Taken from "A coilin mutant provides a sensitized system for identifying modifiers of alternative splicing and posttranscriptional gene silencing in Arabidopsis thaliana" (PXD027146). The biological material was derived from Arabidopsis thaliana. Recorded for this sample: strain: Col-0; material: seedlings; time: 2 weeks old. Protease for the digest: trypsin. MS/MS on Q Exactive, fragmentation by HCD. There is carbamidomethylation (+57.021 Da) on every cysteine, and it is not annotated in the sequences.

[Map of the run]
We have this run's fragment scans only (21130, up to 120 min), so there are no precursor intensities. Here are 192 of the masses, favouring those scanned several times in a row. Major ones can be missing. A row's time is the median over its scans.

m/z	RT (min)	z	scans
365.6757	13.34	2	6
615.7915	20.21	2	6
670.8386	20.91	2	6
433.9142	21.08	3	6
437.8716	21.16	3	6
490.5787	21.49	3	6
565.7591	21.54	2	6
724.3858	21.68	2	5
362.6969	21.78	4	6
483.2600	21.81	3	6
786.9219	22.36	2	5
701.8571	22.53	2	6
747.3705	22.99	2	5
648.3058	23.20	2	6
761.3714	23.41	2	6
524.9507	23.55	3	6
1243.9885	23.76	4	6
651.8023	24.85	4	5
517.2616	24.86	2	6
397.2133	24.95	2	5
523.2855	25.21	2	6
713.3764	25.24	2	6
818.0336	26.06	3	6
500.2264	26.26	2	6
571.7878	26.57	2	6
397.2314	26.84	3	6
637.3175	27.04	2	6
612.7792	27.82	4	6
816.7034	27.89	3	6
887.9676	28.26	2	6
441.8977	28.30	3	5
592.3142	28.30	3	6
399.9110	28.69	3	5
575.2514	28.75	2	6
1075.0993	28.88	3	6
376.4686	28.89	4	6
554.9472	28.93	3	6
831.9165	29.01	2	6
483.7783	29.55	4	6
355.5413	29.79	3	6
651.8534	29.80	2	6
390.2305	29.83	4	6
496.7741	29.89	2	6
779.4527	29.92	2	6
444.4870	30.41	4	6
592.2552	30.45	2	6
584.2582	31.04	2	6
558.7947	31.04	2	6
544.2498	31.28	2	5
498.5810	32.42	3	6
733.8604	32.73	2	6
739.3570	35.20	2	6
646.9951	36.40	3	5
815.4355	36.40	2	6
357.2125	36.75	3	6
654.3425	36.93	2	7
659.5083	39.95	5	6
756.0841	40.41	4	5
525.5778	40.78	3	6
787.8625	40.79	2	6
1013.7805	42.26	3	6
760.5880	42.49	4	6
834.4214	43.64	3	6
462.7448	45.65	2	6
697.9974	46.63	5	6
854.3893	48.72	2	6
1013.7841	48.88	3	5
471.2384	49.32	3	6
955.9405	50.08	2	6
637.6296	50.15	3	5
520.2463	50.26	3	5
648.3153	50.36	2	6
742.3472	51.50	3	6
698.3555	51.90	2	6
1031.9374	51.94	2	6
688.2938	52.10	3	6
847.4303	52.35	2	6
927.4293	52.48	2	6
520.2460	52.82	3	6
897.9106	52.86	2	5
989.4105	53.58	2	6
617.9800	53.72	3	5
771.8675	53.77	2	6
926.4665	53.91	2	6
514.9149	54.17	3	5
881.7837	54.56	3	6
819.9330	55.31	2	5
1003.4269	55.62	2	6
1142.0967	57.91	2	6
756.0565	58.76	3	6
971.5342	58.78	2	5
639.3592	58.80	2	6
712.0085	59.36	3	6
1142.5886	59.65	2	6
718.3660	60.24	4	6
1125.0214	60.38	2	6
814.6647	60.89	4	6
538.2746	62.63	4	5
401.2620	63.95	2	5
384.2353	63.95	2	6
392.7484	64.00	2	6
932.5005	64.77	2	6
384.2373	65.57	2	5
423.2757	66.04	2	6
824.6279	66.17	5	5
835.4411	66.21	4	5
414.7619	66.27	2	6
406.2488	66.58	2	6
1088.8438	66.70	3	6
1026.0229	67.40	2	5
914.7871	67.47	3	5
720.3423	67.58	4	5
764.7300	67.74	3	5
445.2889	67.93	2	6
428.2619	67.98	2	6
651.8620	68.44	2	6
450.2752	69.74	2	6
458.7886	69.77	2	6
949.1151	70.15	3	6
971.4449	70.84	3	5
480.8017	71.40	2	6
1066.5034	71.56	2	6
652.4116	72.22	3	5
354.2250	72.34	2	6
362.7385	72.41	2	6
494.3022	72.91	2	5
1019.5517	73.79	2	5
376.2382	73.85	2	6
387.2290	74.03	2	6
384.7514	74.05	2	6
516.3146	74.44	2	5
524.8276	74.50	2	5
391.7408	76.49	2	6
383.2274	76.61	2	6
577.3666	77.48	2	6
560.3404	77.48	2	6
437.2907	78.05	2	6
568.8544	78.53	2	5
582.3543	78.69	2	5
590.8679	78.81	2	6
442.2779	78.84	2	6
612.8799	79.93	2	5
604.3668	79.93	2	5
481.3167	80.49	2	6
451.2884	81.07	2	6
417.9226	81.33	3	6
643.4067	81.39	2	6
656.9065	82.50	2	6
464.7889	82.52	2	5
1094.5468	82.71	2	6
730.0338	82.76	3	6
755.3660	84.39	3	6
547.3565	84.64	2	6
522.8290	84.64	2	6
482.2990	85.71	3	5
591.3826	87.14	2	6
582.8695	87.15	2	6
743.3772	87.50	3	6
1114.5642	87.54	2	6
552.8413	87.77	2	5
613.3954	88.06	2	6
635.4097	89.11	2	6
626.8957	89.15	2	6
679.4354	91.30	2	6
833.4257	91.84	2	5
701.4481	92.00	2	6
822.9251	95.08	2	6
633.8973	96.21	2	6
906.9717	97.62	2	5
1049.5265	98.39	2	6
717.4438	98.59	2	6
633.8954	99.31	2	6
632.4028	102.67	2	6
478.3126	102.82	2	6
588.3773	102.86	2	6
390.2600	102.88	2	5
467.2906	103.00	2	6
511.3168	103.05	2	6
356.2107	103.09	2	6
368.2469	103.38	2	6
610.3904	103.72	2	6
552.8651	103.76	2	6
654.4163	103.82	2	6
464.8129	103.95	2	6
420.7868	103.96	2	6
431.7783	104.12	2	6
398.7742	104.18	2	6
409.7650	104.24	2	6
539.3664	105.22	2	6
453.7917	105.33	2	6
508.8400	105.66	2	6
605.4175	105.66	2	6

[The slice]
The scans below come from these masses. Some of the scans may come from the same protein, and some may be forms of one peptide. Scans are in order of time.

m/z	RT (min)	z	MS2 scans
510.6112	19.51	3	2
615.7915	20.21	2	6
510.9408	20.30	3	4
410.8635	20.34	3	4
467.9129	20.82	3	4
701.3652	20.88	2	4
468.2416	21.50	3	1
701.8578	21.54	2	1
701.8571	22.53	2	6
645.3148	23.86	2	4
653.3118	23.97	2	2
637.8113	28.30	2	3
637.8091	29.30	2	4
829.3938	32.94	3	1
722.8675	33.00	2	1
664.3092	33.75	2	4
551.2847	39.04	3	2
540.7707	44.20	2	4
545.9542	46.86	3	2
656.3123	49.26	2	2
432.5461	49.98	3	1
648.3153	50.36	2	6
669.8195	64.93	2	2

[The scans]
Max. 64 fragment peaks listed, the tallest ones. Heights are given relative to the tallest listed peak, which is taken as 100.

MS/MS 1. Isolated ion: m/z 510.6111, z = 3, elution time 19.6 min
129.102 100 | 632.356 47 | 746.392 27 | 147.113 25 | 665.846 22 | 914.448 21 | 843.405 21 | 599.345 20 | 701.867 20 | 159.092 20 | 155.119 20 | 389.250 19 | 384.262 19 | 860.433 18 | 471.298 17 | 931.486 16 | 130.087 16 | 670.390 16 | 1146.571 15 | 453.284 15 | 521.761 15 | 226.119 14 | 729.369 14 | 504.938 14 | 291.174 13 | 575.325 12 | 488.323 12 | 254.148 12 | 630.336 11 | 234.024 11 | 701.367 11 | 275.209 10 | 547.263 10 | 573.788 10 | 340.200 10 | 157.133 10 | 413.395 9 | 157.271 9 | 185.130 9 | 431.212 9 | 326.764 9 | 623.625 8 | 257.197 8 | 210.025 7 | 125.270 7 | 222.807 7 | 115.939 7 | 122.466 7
Interpretation: KAALSQANNGWNKK (confidence 99%)
Protein: Coilin (COIL, Q8RWK8)
Interpreted peaks:
129.102,y1-H2O
632.356,y5
746.392,y6
147.113,y1
665.846,y12++
914.448,y8-NH3
843.405,y7-NH3
599.345,b6
159.092,immonium W
389.250,y3
384.262,b4
860.433,y7
471.298,b5
931.486,y8
130.087,y1-NH3
670.390,b7
1146.571,y10
453.284,b5-H2O
521.761,y9-NH3++
729.369,y6-NH3
504.938,precursor-NH3+++
291.174,b6-H2O++
575.325,y4
254.148,b3-NH3
630.336,y11++
701.367,y13++
275.209,y2
573.788,y10++
157.133,int(AL-CO)
185.130,int(AL)
257.197,y2-H2O

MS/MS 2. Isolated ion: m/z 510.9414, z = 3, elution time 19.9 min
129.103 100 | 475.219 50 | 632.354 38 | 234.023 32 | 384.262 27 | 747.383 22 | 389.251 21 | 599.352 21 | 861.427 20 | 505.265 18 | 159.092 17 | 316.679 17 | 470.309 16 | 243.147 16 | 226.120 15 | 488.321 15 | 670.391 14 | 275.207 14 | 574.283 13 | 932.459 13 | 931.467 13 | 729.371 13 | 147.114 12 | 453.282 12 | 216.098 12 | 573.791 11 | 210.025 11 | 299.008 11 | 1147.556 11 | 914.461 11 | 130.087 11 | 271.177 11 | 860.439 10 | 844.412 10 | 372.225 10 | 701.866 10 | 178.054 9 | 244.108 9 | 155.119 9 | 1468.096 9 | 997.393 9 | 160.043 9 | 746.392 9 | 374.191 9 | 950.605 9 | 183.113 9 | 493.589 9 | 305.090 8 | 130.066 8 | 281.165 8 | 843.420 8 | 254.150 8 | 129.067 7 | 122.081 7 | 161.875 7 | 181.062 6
Compared with scan 1, the neutral mass is about 0.99 Da heavier. Shared peaks include that scan's b4, b6, b7, y1, y2, y3 and y5. Shifted by that mass, divided by the ion's charge: that scan's y6 to 747.383, y7 to 861.427, y8 to 932.459, y10 to 1147.556, y10++ to 574.283.
Interpretation: KAALSQANN[Deamidated]GWNKK (confidence 98%)
Protein: Coilin (COIL, Q8RWK8)
Interpreted peaks:
129.103,y1-H2O
632.354,y5
384.262,b4
747.383,y6
389.251,y3
599.352,b6
861.427,y7
505.265,precursor-NH3+++
159.092,immonium W
316.679,y5++
243.147,int(NK)
670.391,b7
275.207,y2
574.283,y10++
932.459,y8
147.114,y1
453.282,b5-H2O
216.098,int(SQ)
1147.556,y10
130.087,y1-NH3
271.177,b3
372.225,y3-NH3
701.866,y13++
244.108,int(GW)
374.191,y6++
183.113,b2-NH3
254.150,b3-NH3

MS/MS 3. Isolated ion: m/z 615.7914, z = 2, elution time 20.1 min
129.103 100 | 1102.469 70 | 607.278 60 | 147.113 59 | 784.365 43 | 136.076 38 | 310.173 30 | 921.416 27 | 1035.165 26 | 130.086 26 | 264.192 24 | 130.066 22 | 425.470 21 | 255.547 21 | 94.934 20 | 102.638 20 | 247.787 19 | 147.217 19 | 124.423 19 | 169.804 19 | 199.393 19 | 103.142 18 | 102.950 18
Interpretation: KGSSSGGSWSYK (confidence 90%)
Protein: Coilin (COIL, Q8RWK8)
Interpreted peaks:
129.103,y1-H2O
1102.469,y11
607.278,precursor-NH3++
147.113,y1
784.365,y7
136.076,immonium Y
310.173,y2
921.416,b10
130.086,y1-NH3

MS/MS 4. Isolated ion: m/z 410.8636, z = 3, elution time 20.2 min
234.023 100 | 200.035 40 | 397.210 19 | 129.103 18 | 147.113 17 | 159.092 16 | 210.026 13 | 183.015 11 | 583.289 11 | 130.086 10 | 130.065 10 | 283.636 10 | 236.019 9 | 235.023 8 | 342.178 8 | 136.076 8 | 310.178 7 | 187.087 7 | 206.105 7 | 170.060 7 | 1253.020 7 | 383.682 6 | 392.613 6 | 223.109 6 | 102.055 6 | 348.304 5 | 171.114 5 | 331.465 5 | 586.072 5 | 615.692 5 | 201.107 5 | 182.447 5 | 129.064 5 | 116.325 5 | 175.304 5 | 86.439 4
Interpretation: KGSSSGGSWSYK (confidence 90%)
Protein: Coilin (COIL, Q8RWK8)
Interpreted peaks:
397.210,y3
129.103,y1-H2O
147.113,y1
159.092,immonium W
583.289,y4
130.086,y1-NH3
283.636,y4-NH3++
342.178,b4-H2O
136.076,immonium Y
310.178,y2
383.682,y7-H2O++

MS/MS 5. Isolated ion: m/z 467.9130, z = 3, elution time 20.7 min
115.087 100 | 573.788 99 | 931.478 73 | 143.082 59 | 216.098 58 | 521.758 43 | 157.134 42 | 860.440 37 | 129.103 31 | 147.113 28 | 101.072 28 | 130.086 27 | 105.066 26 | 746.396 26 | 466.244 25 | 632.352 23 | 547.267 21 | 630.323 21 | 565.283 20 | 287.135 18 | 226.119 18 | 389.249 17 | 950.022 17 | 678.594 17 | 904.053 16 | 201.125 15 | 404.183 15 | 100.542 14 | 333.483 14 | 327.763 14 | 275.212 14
Relative to scan 1, this peptide measures about 128.09 Da lighter. Recurring here: scan 1's y1, y2, y3, y5, y6, y7, y8 and y10++.
Interpretation: AALSQANNGWNKK (confidence 99%)
Protein: Coilin (COIL, Q8RWK8)
Interpreted peaks:
115.087,a2
573.788,y10++
931.478,y8
143.082,b2
216.098,int(SQ)
521.758,y9-NH3++
860.440,y7
129.103,y1-H2O
147.113,y1
101.072,immonium Q
130.086,y1-NH3
746.396,y6
466.244,y8++
632.352,y5
287.135,int(SQA)
389.249,y3
201.125,int(LS)
275.212,y2

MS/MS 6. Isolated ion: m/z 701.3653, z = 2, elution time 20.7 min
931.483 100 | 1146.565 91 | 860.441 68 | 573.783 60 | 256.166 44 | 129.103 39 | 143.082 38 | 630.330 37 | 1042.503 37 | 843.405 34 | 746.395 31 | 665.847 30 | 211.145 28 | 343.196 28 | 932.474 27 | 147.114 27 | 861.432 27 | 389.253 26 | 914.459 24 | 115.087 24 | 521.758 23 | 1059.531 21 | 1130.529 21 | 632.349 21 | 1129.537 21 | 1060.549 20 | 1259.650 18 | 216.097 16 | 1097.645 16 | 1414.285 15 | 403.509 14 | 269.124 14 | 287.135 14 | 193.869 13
Same neutral mass as scan 5, in a different charge state and at about the same time. The peaks in common include that scan's b2, y1, y3, y5, y6, y7, y8 and y10++.
Interpretation: AALSQANNGWNKK (confidence 99%)
Protein: Coilin (COIL, Q8RWK8)
Interpreted peaks:
931.483,y8
1146.565,y10
860.441,y7
573.783,y10++
256.166,b3
129.103,y1-H2O
143.082,b2
630.330,y11++
1042.503,y9-NH3
843.405,y7-NH3
746.395,y6
665.847,y12++
343.196,b4
147.114,y1
389.253,y3
914.459,y8-NH3
115.087,a2
521.758,y9-NH3++
1059.531,y9
632.349,y5
1129.537,y10-NH3
1259.650,y11
216.097,int(SQ)
269.124,int(SQA-H2O)
287.135,int(SQA)

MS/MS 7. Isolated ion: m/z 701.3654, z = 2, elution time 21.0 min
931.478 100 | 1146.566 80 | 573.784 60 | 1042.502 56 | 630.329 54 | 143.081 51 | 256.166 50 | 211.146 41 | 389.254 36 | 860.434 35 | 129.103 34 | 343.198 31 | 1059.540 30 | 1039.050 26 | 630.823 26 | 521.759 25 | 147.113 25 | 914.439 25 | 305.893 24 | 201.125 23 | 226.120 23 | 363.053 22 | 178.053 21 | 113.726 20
The same precursor as scan 6 and at about the same time. Shared peaks include that scan's y1, y3, y7, y8, y9, y10, y10++ and y11++.
Interpretation: AALSQANNGWNKK (confidence 99%)
Protein: Coilin (COIL, Q8RWK8)
Interpreted peaks:
931.478,y8
1146.566,y10
573.784,y10++
1042.502,y9-NH3
630.329,y11++
143.081,b2
256.166,b3
389.254,y3
860.434,y7
129.103,y1-H2O
343.198,b4
1059.540,y9
521.759,y9-NH3++
147.113,y1
201.125,int(LS)

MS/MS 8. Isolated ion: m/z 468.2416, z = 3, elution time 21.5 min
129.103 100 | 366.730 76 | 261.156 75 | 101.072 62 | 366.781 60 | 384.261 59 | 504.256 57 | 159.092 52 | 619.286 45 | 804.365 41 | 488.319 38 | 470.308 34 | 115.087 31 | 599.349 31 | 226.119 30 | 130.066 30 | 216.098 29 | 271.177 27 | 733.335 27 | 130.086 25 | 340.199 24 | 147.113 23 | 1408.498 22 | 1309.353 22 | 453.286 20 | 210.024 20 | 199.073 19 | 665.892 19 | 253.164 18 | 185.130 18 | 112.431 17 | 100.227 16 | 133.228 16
Relative to scan 2, this peptide measures about 128.10 Da lighter. Recurring here: that scan's b3, b4, b6 and y1. Shifted by that mass: that scan's y3 to 261.156 (y2 here), y5 to 504.256 (y4 here), y6 to 619.286 (y5 here), y7 to 733.335 (y6 here), y8 to 804.365 (y7 here).
Interpretation: KAALSQANN[Deamidated]GWNK (confidence 99%)
Protein: Coilin (COIL, Q8RWK8)
Interpreted peaks:
129.103,y1-H2O
261.156,y2
101.072,immonium Q
384.261,b4
504.256,y4
159.092,immonium W
619.286,y5
804.365,y7
599.349,b6
216.098,int(SQ)
271.177,b3
733.335,y6
130.086,y1-NH3
147.113,y1
453.286,b5-H2O
253.164,b3-H2O
185.130,int(AL)

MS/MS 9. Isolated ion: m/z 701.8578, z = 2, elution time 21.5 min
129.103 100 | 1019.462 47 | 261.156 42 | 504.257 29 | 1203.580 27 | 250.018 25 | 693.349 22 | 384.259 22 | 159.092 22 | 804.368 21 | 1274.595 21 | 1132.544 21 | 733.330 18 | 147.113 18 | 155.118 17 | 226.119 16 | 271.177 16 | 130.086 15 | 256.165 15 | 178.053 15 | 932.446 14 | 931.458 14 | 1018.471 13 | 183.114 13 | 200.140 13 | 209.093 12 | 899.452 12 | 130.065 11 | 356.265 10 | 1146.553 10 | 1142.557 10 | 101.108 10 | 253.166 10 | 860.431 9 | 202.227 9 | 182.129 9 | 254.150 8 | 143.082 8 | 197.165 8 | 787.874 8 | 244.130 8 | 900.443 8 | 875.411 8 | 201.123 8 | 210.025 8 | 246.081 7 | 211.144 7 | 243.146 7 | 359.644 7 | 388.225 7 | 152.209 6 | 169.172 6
Same neutral mass as scan 8, in a different charge state and at about the same time. Shared peaks include scan 8's b3, b4, y1, y2, y4, y6 and y7.
Interpretation: KAALSQANN[Deamidated]GWNK (confidence 95%)
Protein: Coilin (COIL, Q8RWK8)
Interpreted peaks:
129.103,y1-H2O
1019.462,y9
261.156,y2
504.257,y4
1203.580,y11
693.349,precursor-NH3++
384.259,b4
159.092,immonium W
804.368,y7
1274.595,y12
1132.544,y10
733.330,y6
147.113,y1
271.177,b3
130.086,y1-NH3
256.165,int(AAL)
183.114,b2-NH3
200.140,b2
899.452,b9
356.265,a4
1142.557,b11
101.108,a1
253.166,b3-H2O
182.129,b2-H2O
254.150,b3-NH3
143.082,int(AA)
244.130,y2-NH3
201.123,int(LS)
243.146,y2-H2O

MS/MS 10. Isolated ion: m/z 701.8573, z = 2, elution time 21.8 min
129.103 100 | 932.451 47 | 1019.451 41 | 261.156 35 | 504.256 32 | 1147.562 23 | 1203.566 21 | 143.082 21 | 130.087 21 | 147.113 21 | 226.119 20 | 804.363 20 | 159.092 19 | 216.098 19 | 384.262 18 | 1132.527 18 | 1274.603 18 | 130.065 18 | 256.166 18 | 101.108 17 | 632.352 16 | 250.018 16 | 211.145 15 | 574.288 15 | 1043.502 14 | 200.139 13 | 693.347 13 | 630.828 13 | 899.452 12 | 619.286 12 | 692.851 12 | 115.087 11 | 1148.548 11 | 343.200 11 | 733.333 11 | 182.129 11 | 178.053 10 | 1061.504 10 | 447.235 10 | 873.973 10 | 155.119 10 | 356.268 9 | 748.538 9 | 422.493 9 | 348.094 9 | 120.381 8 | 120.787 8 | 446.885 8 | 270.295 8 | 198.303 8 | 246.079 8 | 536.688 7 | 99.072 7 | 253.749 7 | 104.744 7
The same precursor as scan 9 and at about the same time. The peaks in common include that scan's y2, y4, y6, y7, y9, y10, y11 and y12.
Interpretation: KAALSQANN[Deamidated]GWNK (confidence 99%)
Protein: Coilin (COIL, Q8RWK8)
Interpreted peaks:
129.103,y1-H2O
1019.451,y9
261.156,y2
504.256,y4
1203.566,y11
143.082,int(AA)
130.087,y1-NH3
147.113,y1
804.363,y7
159.092,immonium W
216.098,int(SQ)
384.262,b4
1132.527,y10
1274.603,y12
256.166,int(AAL)
101.108,a1
200.139,b2
693.347,precursor-NH3++
899.452,b9
619.286,y5
692.851,precursor-H2O++
115.087,int(AA-CO)
343.200,int(AALS)
733.333,y6
182.129,b2-H2O
447.235,y3
356.268,a4

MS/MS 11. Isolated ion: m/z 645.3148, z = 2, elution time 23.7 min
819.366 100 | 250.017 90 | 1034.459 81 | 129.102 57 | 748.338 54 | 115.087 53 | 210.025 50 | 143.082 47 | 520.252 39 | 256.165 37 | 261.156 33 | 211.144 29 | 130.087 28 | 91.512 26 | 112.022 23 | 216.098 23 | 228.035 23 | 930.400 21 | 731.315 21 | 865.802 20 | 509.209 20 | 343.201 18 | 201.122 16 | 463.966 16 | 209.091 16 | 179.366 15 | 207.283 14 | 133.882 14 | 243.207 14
Against scan 6, the neutral mass is about 112.10 Da lighter. The peaks in common include that scan's b2, b3 and b4. Moved by the same mass: that scan's y5 to 520.252 (y4 here), y7 to 748.338 (y6 here), y10 to 1034.459 (y9 here).
Interpretation: AALSQANNGW[Oxidation]NK (confidence 75%); alternatively something unlisted (confidence 25%)
Protein: Coilin (COIL, Q8RWK8), if the peptide is right
Interpreted peaks:
1034.459,y9
129.102,y1-H2O
748.338,y6
115.087,a2
143.082,b2
520.252,y4
256.165,b3
261.156,y2
130.087,y1-NH3
216.098,int(SQ)
930.400,y8-NH3
731.315,y6-NH3
343.201,b4
201.122,int(LS)

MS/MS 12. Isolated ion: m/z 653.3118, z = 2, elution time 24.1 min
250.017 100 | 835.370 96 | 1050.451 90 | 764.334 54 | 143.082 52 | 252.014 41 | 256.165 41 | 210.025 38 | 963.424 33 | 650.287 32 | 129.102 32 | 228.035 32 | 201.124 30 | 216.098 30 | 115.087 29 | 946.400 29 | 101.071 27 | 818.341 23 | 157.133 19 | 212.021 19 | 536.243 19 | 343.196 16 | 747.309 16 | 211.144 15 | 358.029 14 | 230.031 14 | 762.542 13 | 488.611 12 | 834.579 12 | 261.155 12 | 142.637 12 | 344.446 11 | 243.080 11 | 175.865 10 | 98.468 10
Compared with scan 6, this peptide measures about 96.11 Da lighter. Shared peaks include that scan's b2, b3 and b4. Shifted by that mass: that scan's y5 to 536.243 (y4 here), y6 to 650.287 (y5 here), y7 to 764.334 (y6 here), y8 to 835.370 (y7 here), y9 to 963.424 (y8 here).
Interpretation: AALSQANNGW[Dioxidation]NK (confidence 85%); alternatively something unlisted (confidence 15%)
Protein: Coilin (COIL, Q8RWK8)
Interpreted peaks:
835.370,y7
1050.451,y9
764.334,y6
143.082,b2
256.165,b3
963.424,y8
650.287,y5
129.102,y1-H2O
201.124,int(LS)
216.098,int(SQ)
115.087,a2
946.400,y8-NH3
101.071,immonium Q
818.341,y7-NH3
536.243,y4
343.196,b4
747.309,y6-NH3
261.155,y2

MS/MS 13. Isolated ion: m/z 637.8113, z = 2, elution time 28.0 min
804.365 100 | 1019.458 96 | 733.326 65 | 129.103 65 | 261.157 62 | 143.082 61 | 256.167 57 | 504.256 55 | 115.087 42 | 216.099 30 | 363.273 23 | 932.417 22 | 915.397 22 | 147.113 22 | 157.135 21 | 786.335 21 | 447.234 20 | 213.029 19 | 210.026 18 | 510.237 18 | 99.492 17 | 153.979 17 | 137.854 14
Relative to scan 10, this peptide measures about 128.09 Da lighter. Recurring here: scan 10's y1, y2, y3, y4, y6, y7 and y9. Moved by the same mass: scan 10's b4 to 256.167 (b3 here).
Interpretation: AALSQANN[Deamidated]GWNK (confidence 90%); alternatively AALSQAN[Deamidated]NGWNK (confidence 10%)
Protein: Coilin (COIL, Q8RWK8)
Interpreted peaks for the first candidate:
804.365,y7
1019.458,y9
733.326,y6
129.103,y1-H2O
261.157,y2
143.082,b2
256.167,b3
504.256,y4
115.087,a2
216.099,int(SQ)
932.417,y8
915.397,y8-NH3
147.113,y1
447.234,y3
510.237,y9++

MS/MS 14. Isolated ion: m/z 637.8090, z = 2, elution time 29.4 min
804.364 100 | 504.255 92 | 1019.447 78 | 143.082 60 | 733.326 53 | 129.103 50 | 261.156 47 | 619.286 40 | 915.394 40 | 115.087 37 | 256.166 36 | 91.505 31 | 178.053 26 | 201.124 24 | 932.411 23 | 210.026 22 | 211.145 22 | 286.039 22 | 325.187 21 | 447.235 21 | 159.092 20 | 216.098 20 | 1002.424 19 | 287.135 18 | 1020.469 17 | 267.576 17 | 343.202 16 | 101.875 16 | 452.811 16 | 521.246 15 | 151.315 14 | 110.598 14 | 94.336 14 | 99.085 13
Same precursor as scan 13. Shared peaks include that scan's b3, y2, y3, y4, y6, y7, y8 and y9.
Interpretation: AALSQANN[Deamidated]GWNK (confidence 98%)
Protein: Coilin (COIL, Q8RWK8)
Interpreted peaks:
804.364,y7
504.255,y4
1019.447,y9
143.082,b2
733.326,y6
129.103,y1-H2O
261.156,y2
619.286,y5
915.394,y8-NH3
115.087,a2
256.166,b3
201.124,int(LS)
932.411,y8
325.187,b4-H2O
447.235,y3
159.092,immonium W
216.098,int(SQ)
1002.424,y9-NH3
287.135,int(SQA)
343.202,b4

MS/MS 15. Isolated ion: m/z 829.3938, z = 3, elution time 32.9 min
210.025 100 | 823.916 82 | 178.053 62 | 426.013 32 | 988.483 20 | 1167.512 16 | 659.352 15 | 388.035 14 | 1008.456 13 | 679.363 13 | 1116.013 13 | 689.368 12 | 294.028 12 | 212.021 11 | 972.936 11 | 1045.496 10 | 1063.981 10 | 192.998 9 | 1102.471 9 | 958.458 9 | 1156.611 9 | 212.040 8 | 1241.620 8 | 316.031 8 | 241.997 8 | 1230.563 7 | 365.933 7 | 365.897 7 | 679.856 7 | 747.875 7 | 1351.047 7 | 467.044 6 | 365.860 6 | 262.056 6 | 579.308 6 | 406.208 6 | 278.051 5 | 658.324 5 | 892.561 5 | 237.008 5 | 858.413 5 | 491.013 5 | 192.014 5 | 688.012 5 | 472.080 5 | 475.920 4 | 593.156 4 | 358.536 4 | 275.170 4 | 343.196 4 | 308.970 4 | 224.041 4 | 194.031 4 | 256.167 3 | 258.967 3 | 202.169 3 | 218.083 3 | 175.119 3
Against scan 7, the neutral mass is about 1084.44 Da heavier. Shared peaks include that scan's b3 and b4. Shifted by that mass, divided by the ion's charge: that scan's y10++ to 1116.013 (y21++ here).
Interpretation: AALSQANN[Deamidated]GWNKKGSSSGGSWSYK (confidence 75%); alternatively AALSQAN[Deamidated]NGWNKKGSSSGGSWSYK (confidence 10%); alternatively something unlisted (confidence 15%)
Protein: Coilin (COIL, Q8RWK8)
Interpreted peaks for the first candidate:
1008.456,y19++
1116.013,y21++
972.936,y18++
1045.496,b21++
1063.981,y20-NH3++
1102.471,y11
1230.563,y12
858.413,y16++
343.196,b4
256.167,b3

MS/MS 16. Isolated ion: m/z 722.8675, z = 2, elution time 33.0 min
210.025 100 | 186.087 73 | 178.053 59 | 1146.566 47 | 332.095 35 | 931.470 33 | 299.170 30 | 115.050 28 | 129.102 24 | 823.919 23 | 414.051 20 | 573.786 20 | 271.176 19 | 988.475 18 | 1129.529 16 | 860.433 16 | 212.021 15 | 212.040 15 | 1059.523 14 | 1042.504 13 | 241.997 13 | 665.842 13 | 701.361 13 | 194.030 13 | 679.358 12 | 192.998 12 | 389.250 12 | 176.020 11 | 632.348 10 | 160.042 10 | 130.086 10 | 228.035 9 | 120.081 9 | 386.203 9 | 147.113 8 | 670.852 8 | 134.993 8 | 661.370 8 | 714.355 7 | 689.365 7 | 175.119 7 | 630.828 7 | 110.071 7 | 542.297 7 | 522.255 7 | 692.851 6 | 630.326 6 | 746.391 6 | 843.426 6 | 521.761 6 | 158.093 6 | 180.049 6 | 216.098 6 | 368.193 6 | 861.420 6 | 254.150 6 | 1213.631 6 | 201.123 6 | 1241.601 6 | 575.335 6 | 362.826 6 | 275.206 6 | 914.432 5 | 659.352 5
Against scan 5, the neutral mass is about 43.00 Da heavier. Shared peaks include that scan's y1, y2, y3, y5, y6, y7, y8 and y10++. Shifted by that mass: scan 5's b2 to 186.087.
Interpretation: [Carbamyl]-AALSQANNGWNKK (confidence 90%)
Protein: Coilin (COIL, Q8RWK8)
Interpreted peaks:
186.087,b2
1146.566,y10
931.470,y8
299.170,b3
115.050,b1
129.102,y1-H2O
573.786,y10++
271.176,a3
1129.529,y10-NH3
860.433,y7
1059.523,y9
1042.504,y9-NH3
665.842,y12++
389.250,y3
632.348,y5
130.086,y1-NH3
386.203,b4
147.113,y1
714.355,precursor-NH3++
630.828,y11++ 13C
630.326,y11++
746.391,y6
521.761,y9-NH3++
158.093,a2
216.098,int(SQ)
368.193,b4-H2O
201.123,int(LS)
575.335,y4
275.206,y2
914.432,y8-NH3

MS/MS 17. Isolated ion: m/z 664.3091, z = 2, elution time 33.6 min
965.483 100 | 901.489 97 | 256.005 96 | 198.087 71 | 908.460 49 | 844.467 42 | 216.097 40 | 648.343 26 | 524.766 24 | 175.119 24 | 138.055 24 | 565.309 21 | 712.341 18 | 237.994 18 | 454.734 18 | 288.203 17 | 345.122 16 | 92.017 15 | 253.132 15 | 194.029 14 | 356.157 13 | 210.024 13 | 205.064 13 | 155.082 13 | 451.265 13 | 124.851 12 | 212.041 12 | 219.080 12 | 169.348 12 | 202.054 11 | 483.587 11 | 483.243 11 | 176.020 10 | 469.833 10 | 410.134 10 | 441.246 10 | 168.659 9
Interpretation: GSAM[Oxidation]GPVM[Oxidation]NYLR (confidence 99%)
Protein: Coilin (COIL, Q8RWK8)
Interpreted peaks:
965.483,y8
901.489,y8-CH4SO
198.087,b3-H2O
908.460,y7
844.467,y7-CH4SO
216.097,b3
648.343,y5-CH4SO
175.119,y1
565.309,y4
712.341,y5
454.734,y7++
288.203,y2
345.122,b4-H2O
356.157,b5-CH4SO
205.064,int(M[Oxidation]G)
155.082,int(GP)
451.265,y3
219.080,int(AM[Oxidation])
483.243,y8++

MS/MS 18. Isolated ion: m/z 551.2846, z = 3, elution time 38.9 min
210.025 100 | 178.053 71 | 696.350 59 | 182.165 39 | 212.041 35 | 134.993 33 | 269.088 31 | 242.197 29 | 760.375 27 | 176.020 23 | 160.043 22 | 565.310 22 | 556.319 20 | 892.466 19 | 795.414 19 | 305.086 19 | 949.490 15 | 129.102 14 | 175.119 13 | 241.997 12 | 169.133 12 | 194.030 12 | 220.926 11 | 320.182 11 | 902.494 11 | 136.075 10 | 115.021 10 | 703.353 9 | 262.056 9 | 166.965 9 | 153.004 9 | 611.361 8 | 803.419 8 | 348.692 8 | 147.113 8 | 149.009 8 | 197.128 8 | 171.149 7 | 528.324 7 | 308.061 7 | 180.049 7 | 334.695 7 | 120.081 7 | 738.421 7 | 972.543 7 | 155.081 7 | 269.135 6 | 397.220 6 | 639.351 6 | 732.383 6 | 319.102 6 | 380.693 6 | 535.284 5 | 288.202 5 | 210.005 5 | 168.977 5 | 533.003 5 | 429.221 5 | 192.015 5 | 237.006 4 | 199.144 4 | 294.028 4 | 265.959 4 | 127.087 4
Compared with scan 17, this peptide measures about 324.23 Da heavier. Recurring here: that scan's y1, y2 and y4.
Interpretation: ALRGSAM[Oxidation]GPVMNYLR (confidence 99%)
Protein: Coilin (COIL, Q8RWK8)
Interpreted peaks:
696.350,y5
760.375,b8
565.310,y4
556.319,b6
892.466,y7
795.414,y6
949.490,y8
175.119,y1
136.075,immonium Y
703.353,b7
528.324,a6
639.351,b7-CH4SO
732.383,a8
380.693,b8++
288.202,y2
429.221,b9++

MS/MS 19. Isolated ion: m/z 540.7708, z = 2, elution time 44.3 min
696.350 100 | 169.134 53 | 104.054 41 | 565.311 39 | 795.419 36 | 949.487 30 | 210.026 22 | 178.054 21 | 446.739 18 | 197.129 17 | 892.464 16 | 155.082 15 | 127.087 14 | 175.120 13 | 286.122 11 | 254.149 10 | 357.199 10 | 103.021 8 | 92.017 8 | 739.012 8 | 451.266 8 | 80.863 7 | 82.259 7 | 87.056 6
Relative to scan 17, the neutral mass is about 247.08 Da lighter. The peaks in common include that scan's y1, y3 and y4.
Interpretation: MGPVMNYLR (confidence 99%)
Protein: Coilin (COIL, Q8RWK8)
Interpreted peaks:
696.350,y5
169.134,int(PV-CO)
104.054,immonium M
565.311,y4
795.419,y6
949.487,y8
446.739,y7++
197.129,int(PV)
892.464,y7
155.082,int(GP)
127.087,int(GP-CO)
175.120,y1
286.122,b3
254.149,int(GPV)
451.266,y3
87.056,immonium N

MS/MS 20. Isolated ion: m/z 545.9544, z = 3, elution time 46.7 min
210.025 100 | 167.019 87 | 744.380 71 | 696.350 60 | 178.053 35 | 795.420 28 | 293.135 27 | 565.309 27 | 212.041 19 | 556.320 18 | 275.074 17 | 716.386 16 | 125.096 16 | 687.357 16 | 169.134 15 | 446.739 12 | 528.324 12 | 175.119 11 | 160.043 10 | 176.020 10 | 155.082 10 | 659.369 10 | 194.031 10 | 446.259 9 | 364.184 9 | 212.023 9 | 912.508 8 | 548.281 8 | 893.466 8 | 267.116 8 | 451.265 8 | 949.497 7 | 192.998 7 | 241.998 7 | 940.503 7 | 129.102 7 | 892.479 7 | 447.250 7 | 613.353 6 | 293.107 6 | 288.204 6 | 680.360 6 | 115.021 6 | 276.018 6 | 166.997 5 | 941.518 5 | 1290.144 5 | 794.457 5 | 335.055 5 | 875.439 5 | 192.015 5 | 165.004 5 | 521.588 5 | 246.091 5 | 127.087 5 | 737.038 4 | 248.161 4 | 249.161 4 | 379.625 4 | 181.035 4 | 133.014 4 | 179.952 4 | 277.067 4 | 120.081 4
Against scan 18, this peptide measures about 15.99 Da lighter. Shared peaks include scan 18's b6, y1, y2, y4, y5, y6, y7 and y8. Moved by the same mass: scan 18's b7 to 687.357, b8 to 744.380.
Interpretation: ALRGSAMGPVMNYLR (confidence 99%)
Protein: Coilin (COIL, Q8RWK8)
Interpreted peaks:
744.380,b8
696.350,y5
795.420,y6
565.309,y4
556.320,b6
716.386,a8
687.357,b7
446.739,y7++
528.324,a6
175.119,y1
659.369,a7
364.184,b8-NH3++
912.508,a10
548.281,y4-NH3
451.265,y3
949.497,y8
940.503,b10
892.479,y7
288.204,y2
875.439,y7-NH3

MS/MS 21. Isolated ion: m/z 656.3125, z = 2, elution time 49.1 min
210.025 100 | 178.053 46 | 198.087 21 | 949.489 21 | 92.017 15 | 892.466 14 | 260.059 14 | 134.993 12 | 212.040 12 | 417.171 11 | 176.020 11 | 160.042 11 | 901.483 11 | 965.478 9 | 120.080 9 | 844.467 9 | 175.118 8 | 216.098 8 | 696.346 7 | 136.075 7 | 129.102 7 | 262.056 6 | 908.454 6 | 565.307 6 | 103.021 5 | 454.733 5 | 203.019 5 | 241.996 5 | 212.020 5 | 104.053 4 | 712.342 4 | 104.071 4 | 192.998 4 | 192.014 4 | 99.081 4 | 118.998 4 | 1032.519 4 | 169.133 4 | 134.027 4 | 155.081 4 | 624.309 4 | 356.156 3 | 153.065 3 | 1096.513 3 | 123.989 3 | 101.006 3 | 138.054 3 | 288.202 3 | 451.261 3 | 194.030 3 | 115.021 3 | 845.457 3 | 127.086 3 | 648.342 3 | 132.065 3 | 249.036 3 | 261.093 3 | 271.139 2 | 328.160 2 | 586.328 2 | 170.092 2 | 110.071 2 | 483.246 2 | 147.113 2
Against scan 17, this peptide measures about 15.99 Da lighter. Shared peaks include scan 17's y2, y3, y4, y5, y7, y7++, y8 and y8++.
Interpretation: GSAMGPVM[Oxidation]NYLR (confidence 60%); alternatively GSAM[Oxidation]GPVMNYLR (confidence 40%)
Protein: Coilin (COIL, Q8RWK8)
Interpreted peaks for the first candidate:
198.087,b3-H2O
901.483,y8-CH4SO
965.478,y8
844.467,y7-CH4SO
175.118,y1
216.098,b3
136.075,immonium Y
908.454,y7
565.307,y4
454.733,y7++
104.053,immonium M
712.342,y5
1032.519,y9-CH4SO
624.309,precursor-CH4SO++
1096.513,y9
288.202,y2
451.261,y3
648.342,y5-CH4SO
483.246,y8++

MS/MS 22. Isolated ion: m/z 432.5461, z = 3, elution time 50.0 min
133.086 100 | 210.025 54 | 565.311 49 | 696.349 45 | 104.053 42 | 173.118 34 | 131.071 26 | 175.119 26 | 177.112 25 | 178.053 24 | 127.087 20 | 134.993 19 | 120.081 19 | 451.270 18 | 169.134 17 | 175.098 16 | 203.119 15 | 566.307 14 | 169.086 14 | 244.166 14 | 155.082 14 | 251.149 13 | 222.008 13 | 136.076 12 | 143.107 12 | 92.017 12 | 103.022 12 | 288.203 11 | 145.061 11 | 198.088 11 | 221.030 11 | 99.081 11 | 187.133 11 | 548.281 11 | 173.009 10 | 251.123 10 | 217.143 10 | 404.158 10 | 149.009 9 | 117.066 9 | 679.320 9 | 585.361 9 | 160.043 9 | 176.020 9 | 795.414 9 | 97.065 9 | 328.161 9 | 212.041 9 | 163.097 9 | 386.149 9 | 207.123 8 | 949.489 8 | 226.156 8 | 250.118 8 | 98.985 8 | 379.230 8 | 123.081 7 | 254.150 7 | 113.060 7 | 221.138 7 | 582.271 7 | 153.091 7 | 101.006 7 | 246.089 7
Relative to scan 17, the neutral mass is about 31.99 Da lighter. Shared peaks include that scan's y1, y2, y3 and y4.
Interpretation: GSAMGPVMNYLR (confidence 99%)
Protein: Coilin (COIL, Q8RWK8)
Interpreted peaks:
565.311,y4
696.349,y5
104.053,immonium M
175.119,y1
451.270,y3
136.076,immonium Y
288.203,y2
145.061,b2
198.088,b3-H2O
548.281,y4-NH3
404.158,b5
117.066,a2
679.320,y5-NH3
795.414,y6
386.149,b5-H2O
949.489,y8
254.150,int(GPV)
582.271,b7-H2O

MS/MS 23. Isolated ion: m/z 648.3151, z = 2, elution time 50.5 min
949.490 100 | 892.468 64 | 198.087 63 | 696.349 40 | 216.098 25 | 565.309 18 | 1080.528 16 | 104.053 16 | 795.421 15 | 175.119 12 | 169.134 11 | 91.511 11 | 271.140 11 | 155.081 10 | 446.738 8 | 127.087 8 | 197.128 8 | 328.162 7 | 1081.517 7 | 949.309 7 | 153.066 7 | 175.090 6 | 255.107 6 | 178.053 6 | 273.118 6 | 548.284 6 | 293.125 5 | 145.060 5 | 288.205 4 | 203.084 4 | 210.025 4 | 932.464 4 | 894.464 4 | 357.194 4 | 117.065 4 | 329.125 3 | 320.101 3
Same neutral mass as scan 22, at another charge. Shared peaks include scan 22's b2, y1, y2, y4, y5, y6 and y8.
Interpretation: GSAMGPVMNYLR (confidence 99%)
Protein: Coilin (COIL, Q8RWK8)
Interpreted peaks:
949.490,y8
892.468,y7
198.087,b3-H2O
696.349,y5
216.098,b3
565.309,y4
1080.528,y9
104.053,immonium M
795.421,y6
175.119,y1
169.134,int(PV-CO)
155.081,int(GP)
446.738,y7++
127.087,int(GP-CO)
197.128,int(PV)
175.090,int(AM-CO)
548.284,y4-NH3
145.060,b2
288.205,y2
203.084,int(AM)
932.464,y8-NH3
117.065,a2
329.125,b4-H2O

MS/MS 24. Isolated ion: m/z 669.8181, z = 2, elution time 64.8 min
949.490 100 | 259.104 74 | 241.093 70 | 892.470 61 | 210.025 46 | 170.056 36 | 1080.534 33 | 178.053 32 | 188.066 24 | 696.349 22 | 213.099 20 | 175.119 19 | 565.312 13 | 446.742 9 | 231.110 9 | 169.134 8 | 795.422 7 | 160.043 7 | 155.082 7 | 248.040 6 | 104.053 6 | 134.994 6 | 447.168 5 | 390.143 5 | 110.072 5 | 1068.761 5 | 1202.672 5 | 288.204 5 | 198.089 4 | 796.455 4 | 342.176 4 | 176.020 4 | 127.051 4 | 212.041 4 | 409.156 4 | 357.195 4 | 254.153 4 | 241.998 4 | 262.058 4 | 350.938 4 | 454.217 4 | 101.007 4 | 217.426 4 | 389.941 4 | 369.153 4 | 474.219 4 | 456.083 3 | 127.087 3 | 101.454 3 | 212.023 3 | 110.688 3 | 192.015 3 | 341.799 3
Against scan 22, this peptide measures about 43.01 Da heavier. Recurring here: scan 22's y1, y2, y4, y5, y6 and y8. Moved by the same mass: that scan's b2 to 188.066, b5 to 447.168.
Interpretation: [Carbamyl]-GSAMGPVMNYLR (confidence 90%)
Protein: Coilin (COIL, Q8RWK8)
Interpreted peaks:
949.490,y8
259.104,b3
241.093,b3-H2O
892.470,y7
170.056,b2-H2O
1080.534,y9
188.066,b2
696.349,y5
175.119,y1
565.312,y4
446.742,y7++
231.110,a3
795.422,y6
155.082,int(GP)
104.053,immonium M
447.168,b5
390.143,b4
288.204,y2
409.156,int(MNY)
127.087,int(GP-CO)

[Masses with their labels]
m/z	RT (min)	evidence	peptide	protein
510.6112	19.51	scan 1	KAALSQANNGWNKK	COIL
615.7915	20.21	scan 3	KGSSSGGSWSYK	COIL
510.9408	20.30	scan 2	KAALSQANN[Deamidated]GWNKK	COIL
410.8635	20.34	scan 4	KGSSSGGSWSYK	COIL
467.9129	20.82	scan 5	AALSQANNGWNKK	COIL
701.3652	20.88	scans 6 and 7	AALSQANNGWNKK	COIL
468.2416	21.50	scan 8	KAALSQANN[Deamidated]GWNK	COIL
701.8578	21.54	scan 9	KAALSQANN[Deamidated]GWNK	COIL
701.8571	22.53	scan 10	KAALSQANN[Deamidated]GWNK	COIL
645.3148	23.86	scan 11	AALSQANNGW[Oxidation]NK (uncertain)	COIL, if the peptide is right
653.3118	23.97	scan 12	AALSQANNGW[Dioxidation]NK	COIL
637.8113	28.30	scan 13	AALSQANN[Deamidated]GWNK (site uncertain)	COIL
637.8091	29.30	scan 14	AALSQANN[Deamidated]GWNK	COIL
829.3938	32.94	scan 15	AALSQANN[Deamidated]GWNKKGSSSGGSWSYK (site uncertain)	COIL
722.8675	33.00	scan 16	[Carbamyl]-AALSQANNGWNKK	COIL
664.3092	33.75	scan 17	GSAM[Oxidation]GPVM[Oxidation]NYLR	COIL
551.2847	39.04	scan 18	ALRGSAM[Oxidation]GPVMNYLR	COIL
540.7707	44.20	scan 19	MGPVMNYLR	COIL
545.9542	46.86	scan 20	ALRGSAMGPVMNYLR	COIL
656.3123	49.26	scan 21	GSAMGPVM[Oxidation]NYLR (site uncertain)	COIL
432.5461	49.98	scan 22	GSAMGPVMNYLR	COIL
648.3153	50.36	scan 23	GSAMGPVMNYLR	COIL
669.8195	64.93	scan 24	[Carbamyl]-GSAMGPVMNYLR	COIL

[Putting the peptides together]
- Scans 1, 2, 3, 4, 5, 6, 7, 8, 9, 10, 12, 13, 14, 15, 16, 17, 18, 19, 20, 21, 22, 23 and 24: 9 peptides of Coilin (COIL, Q8RWK8). These scans cover residues 564-603 of its 608 residues. Scan 11 may belong here too.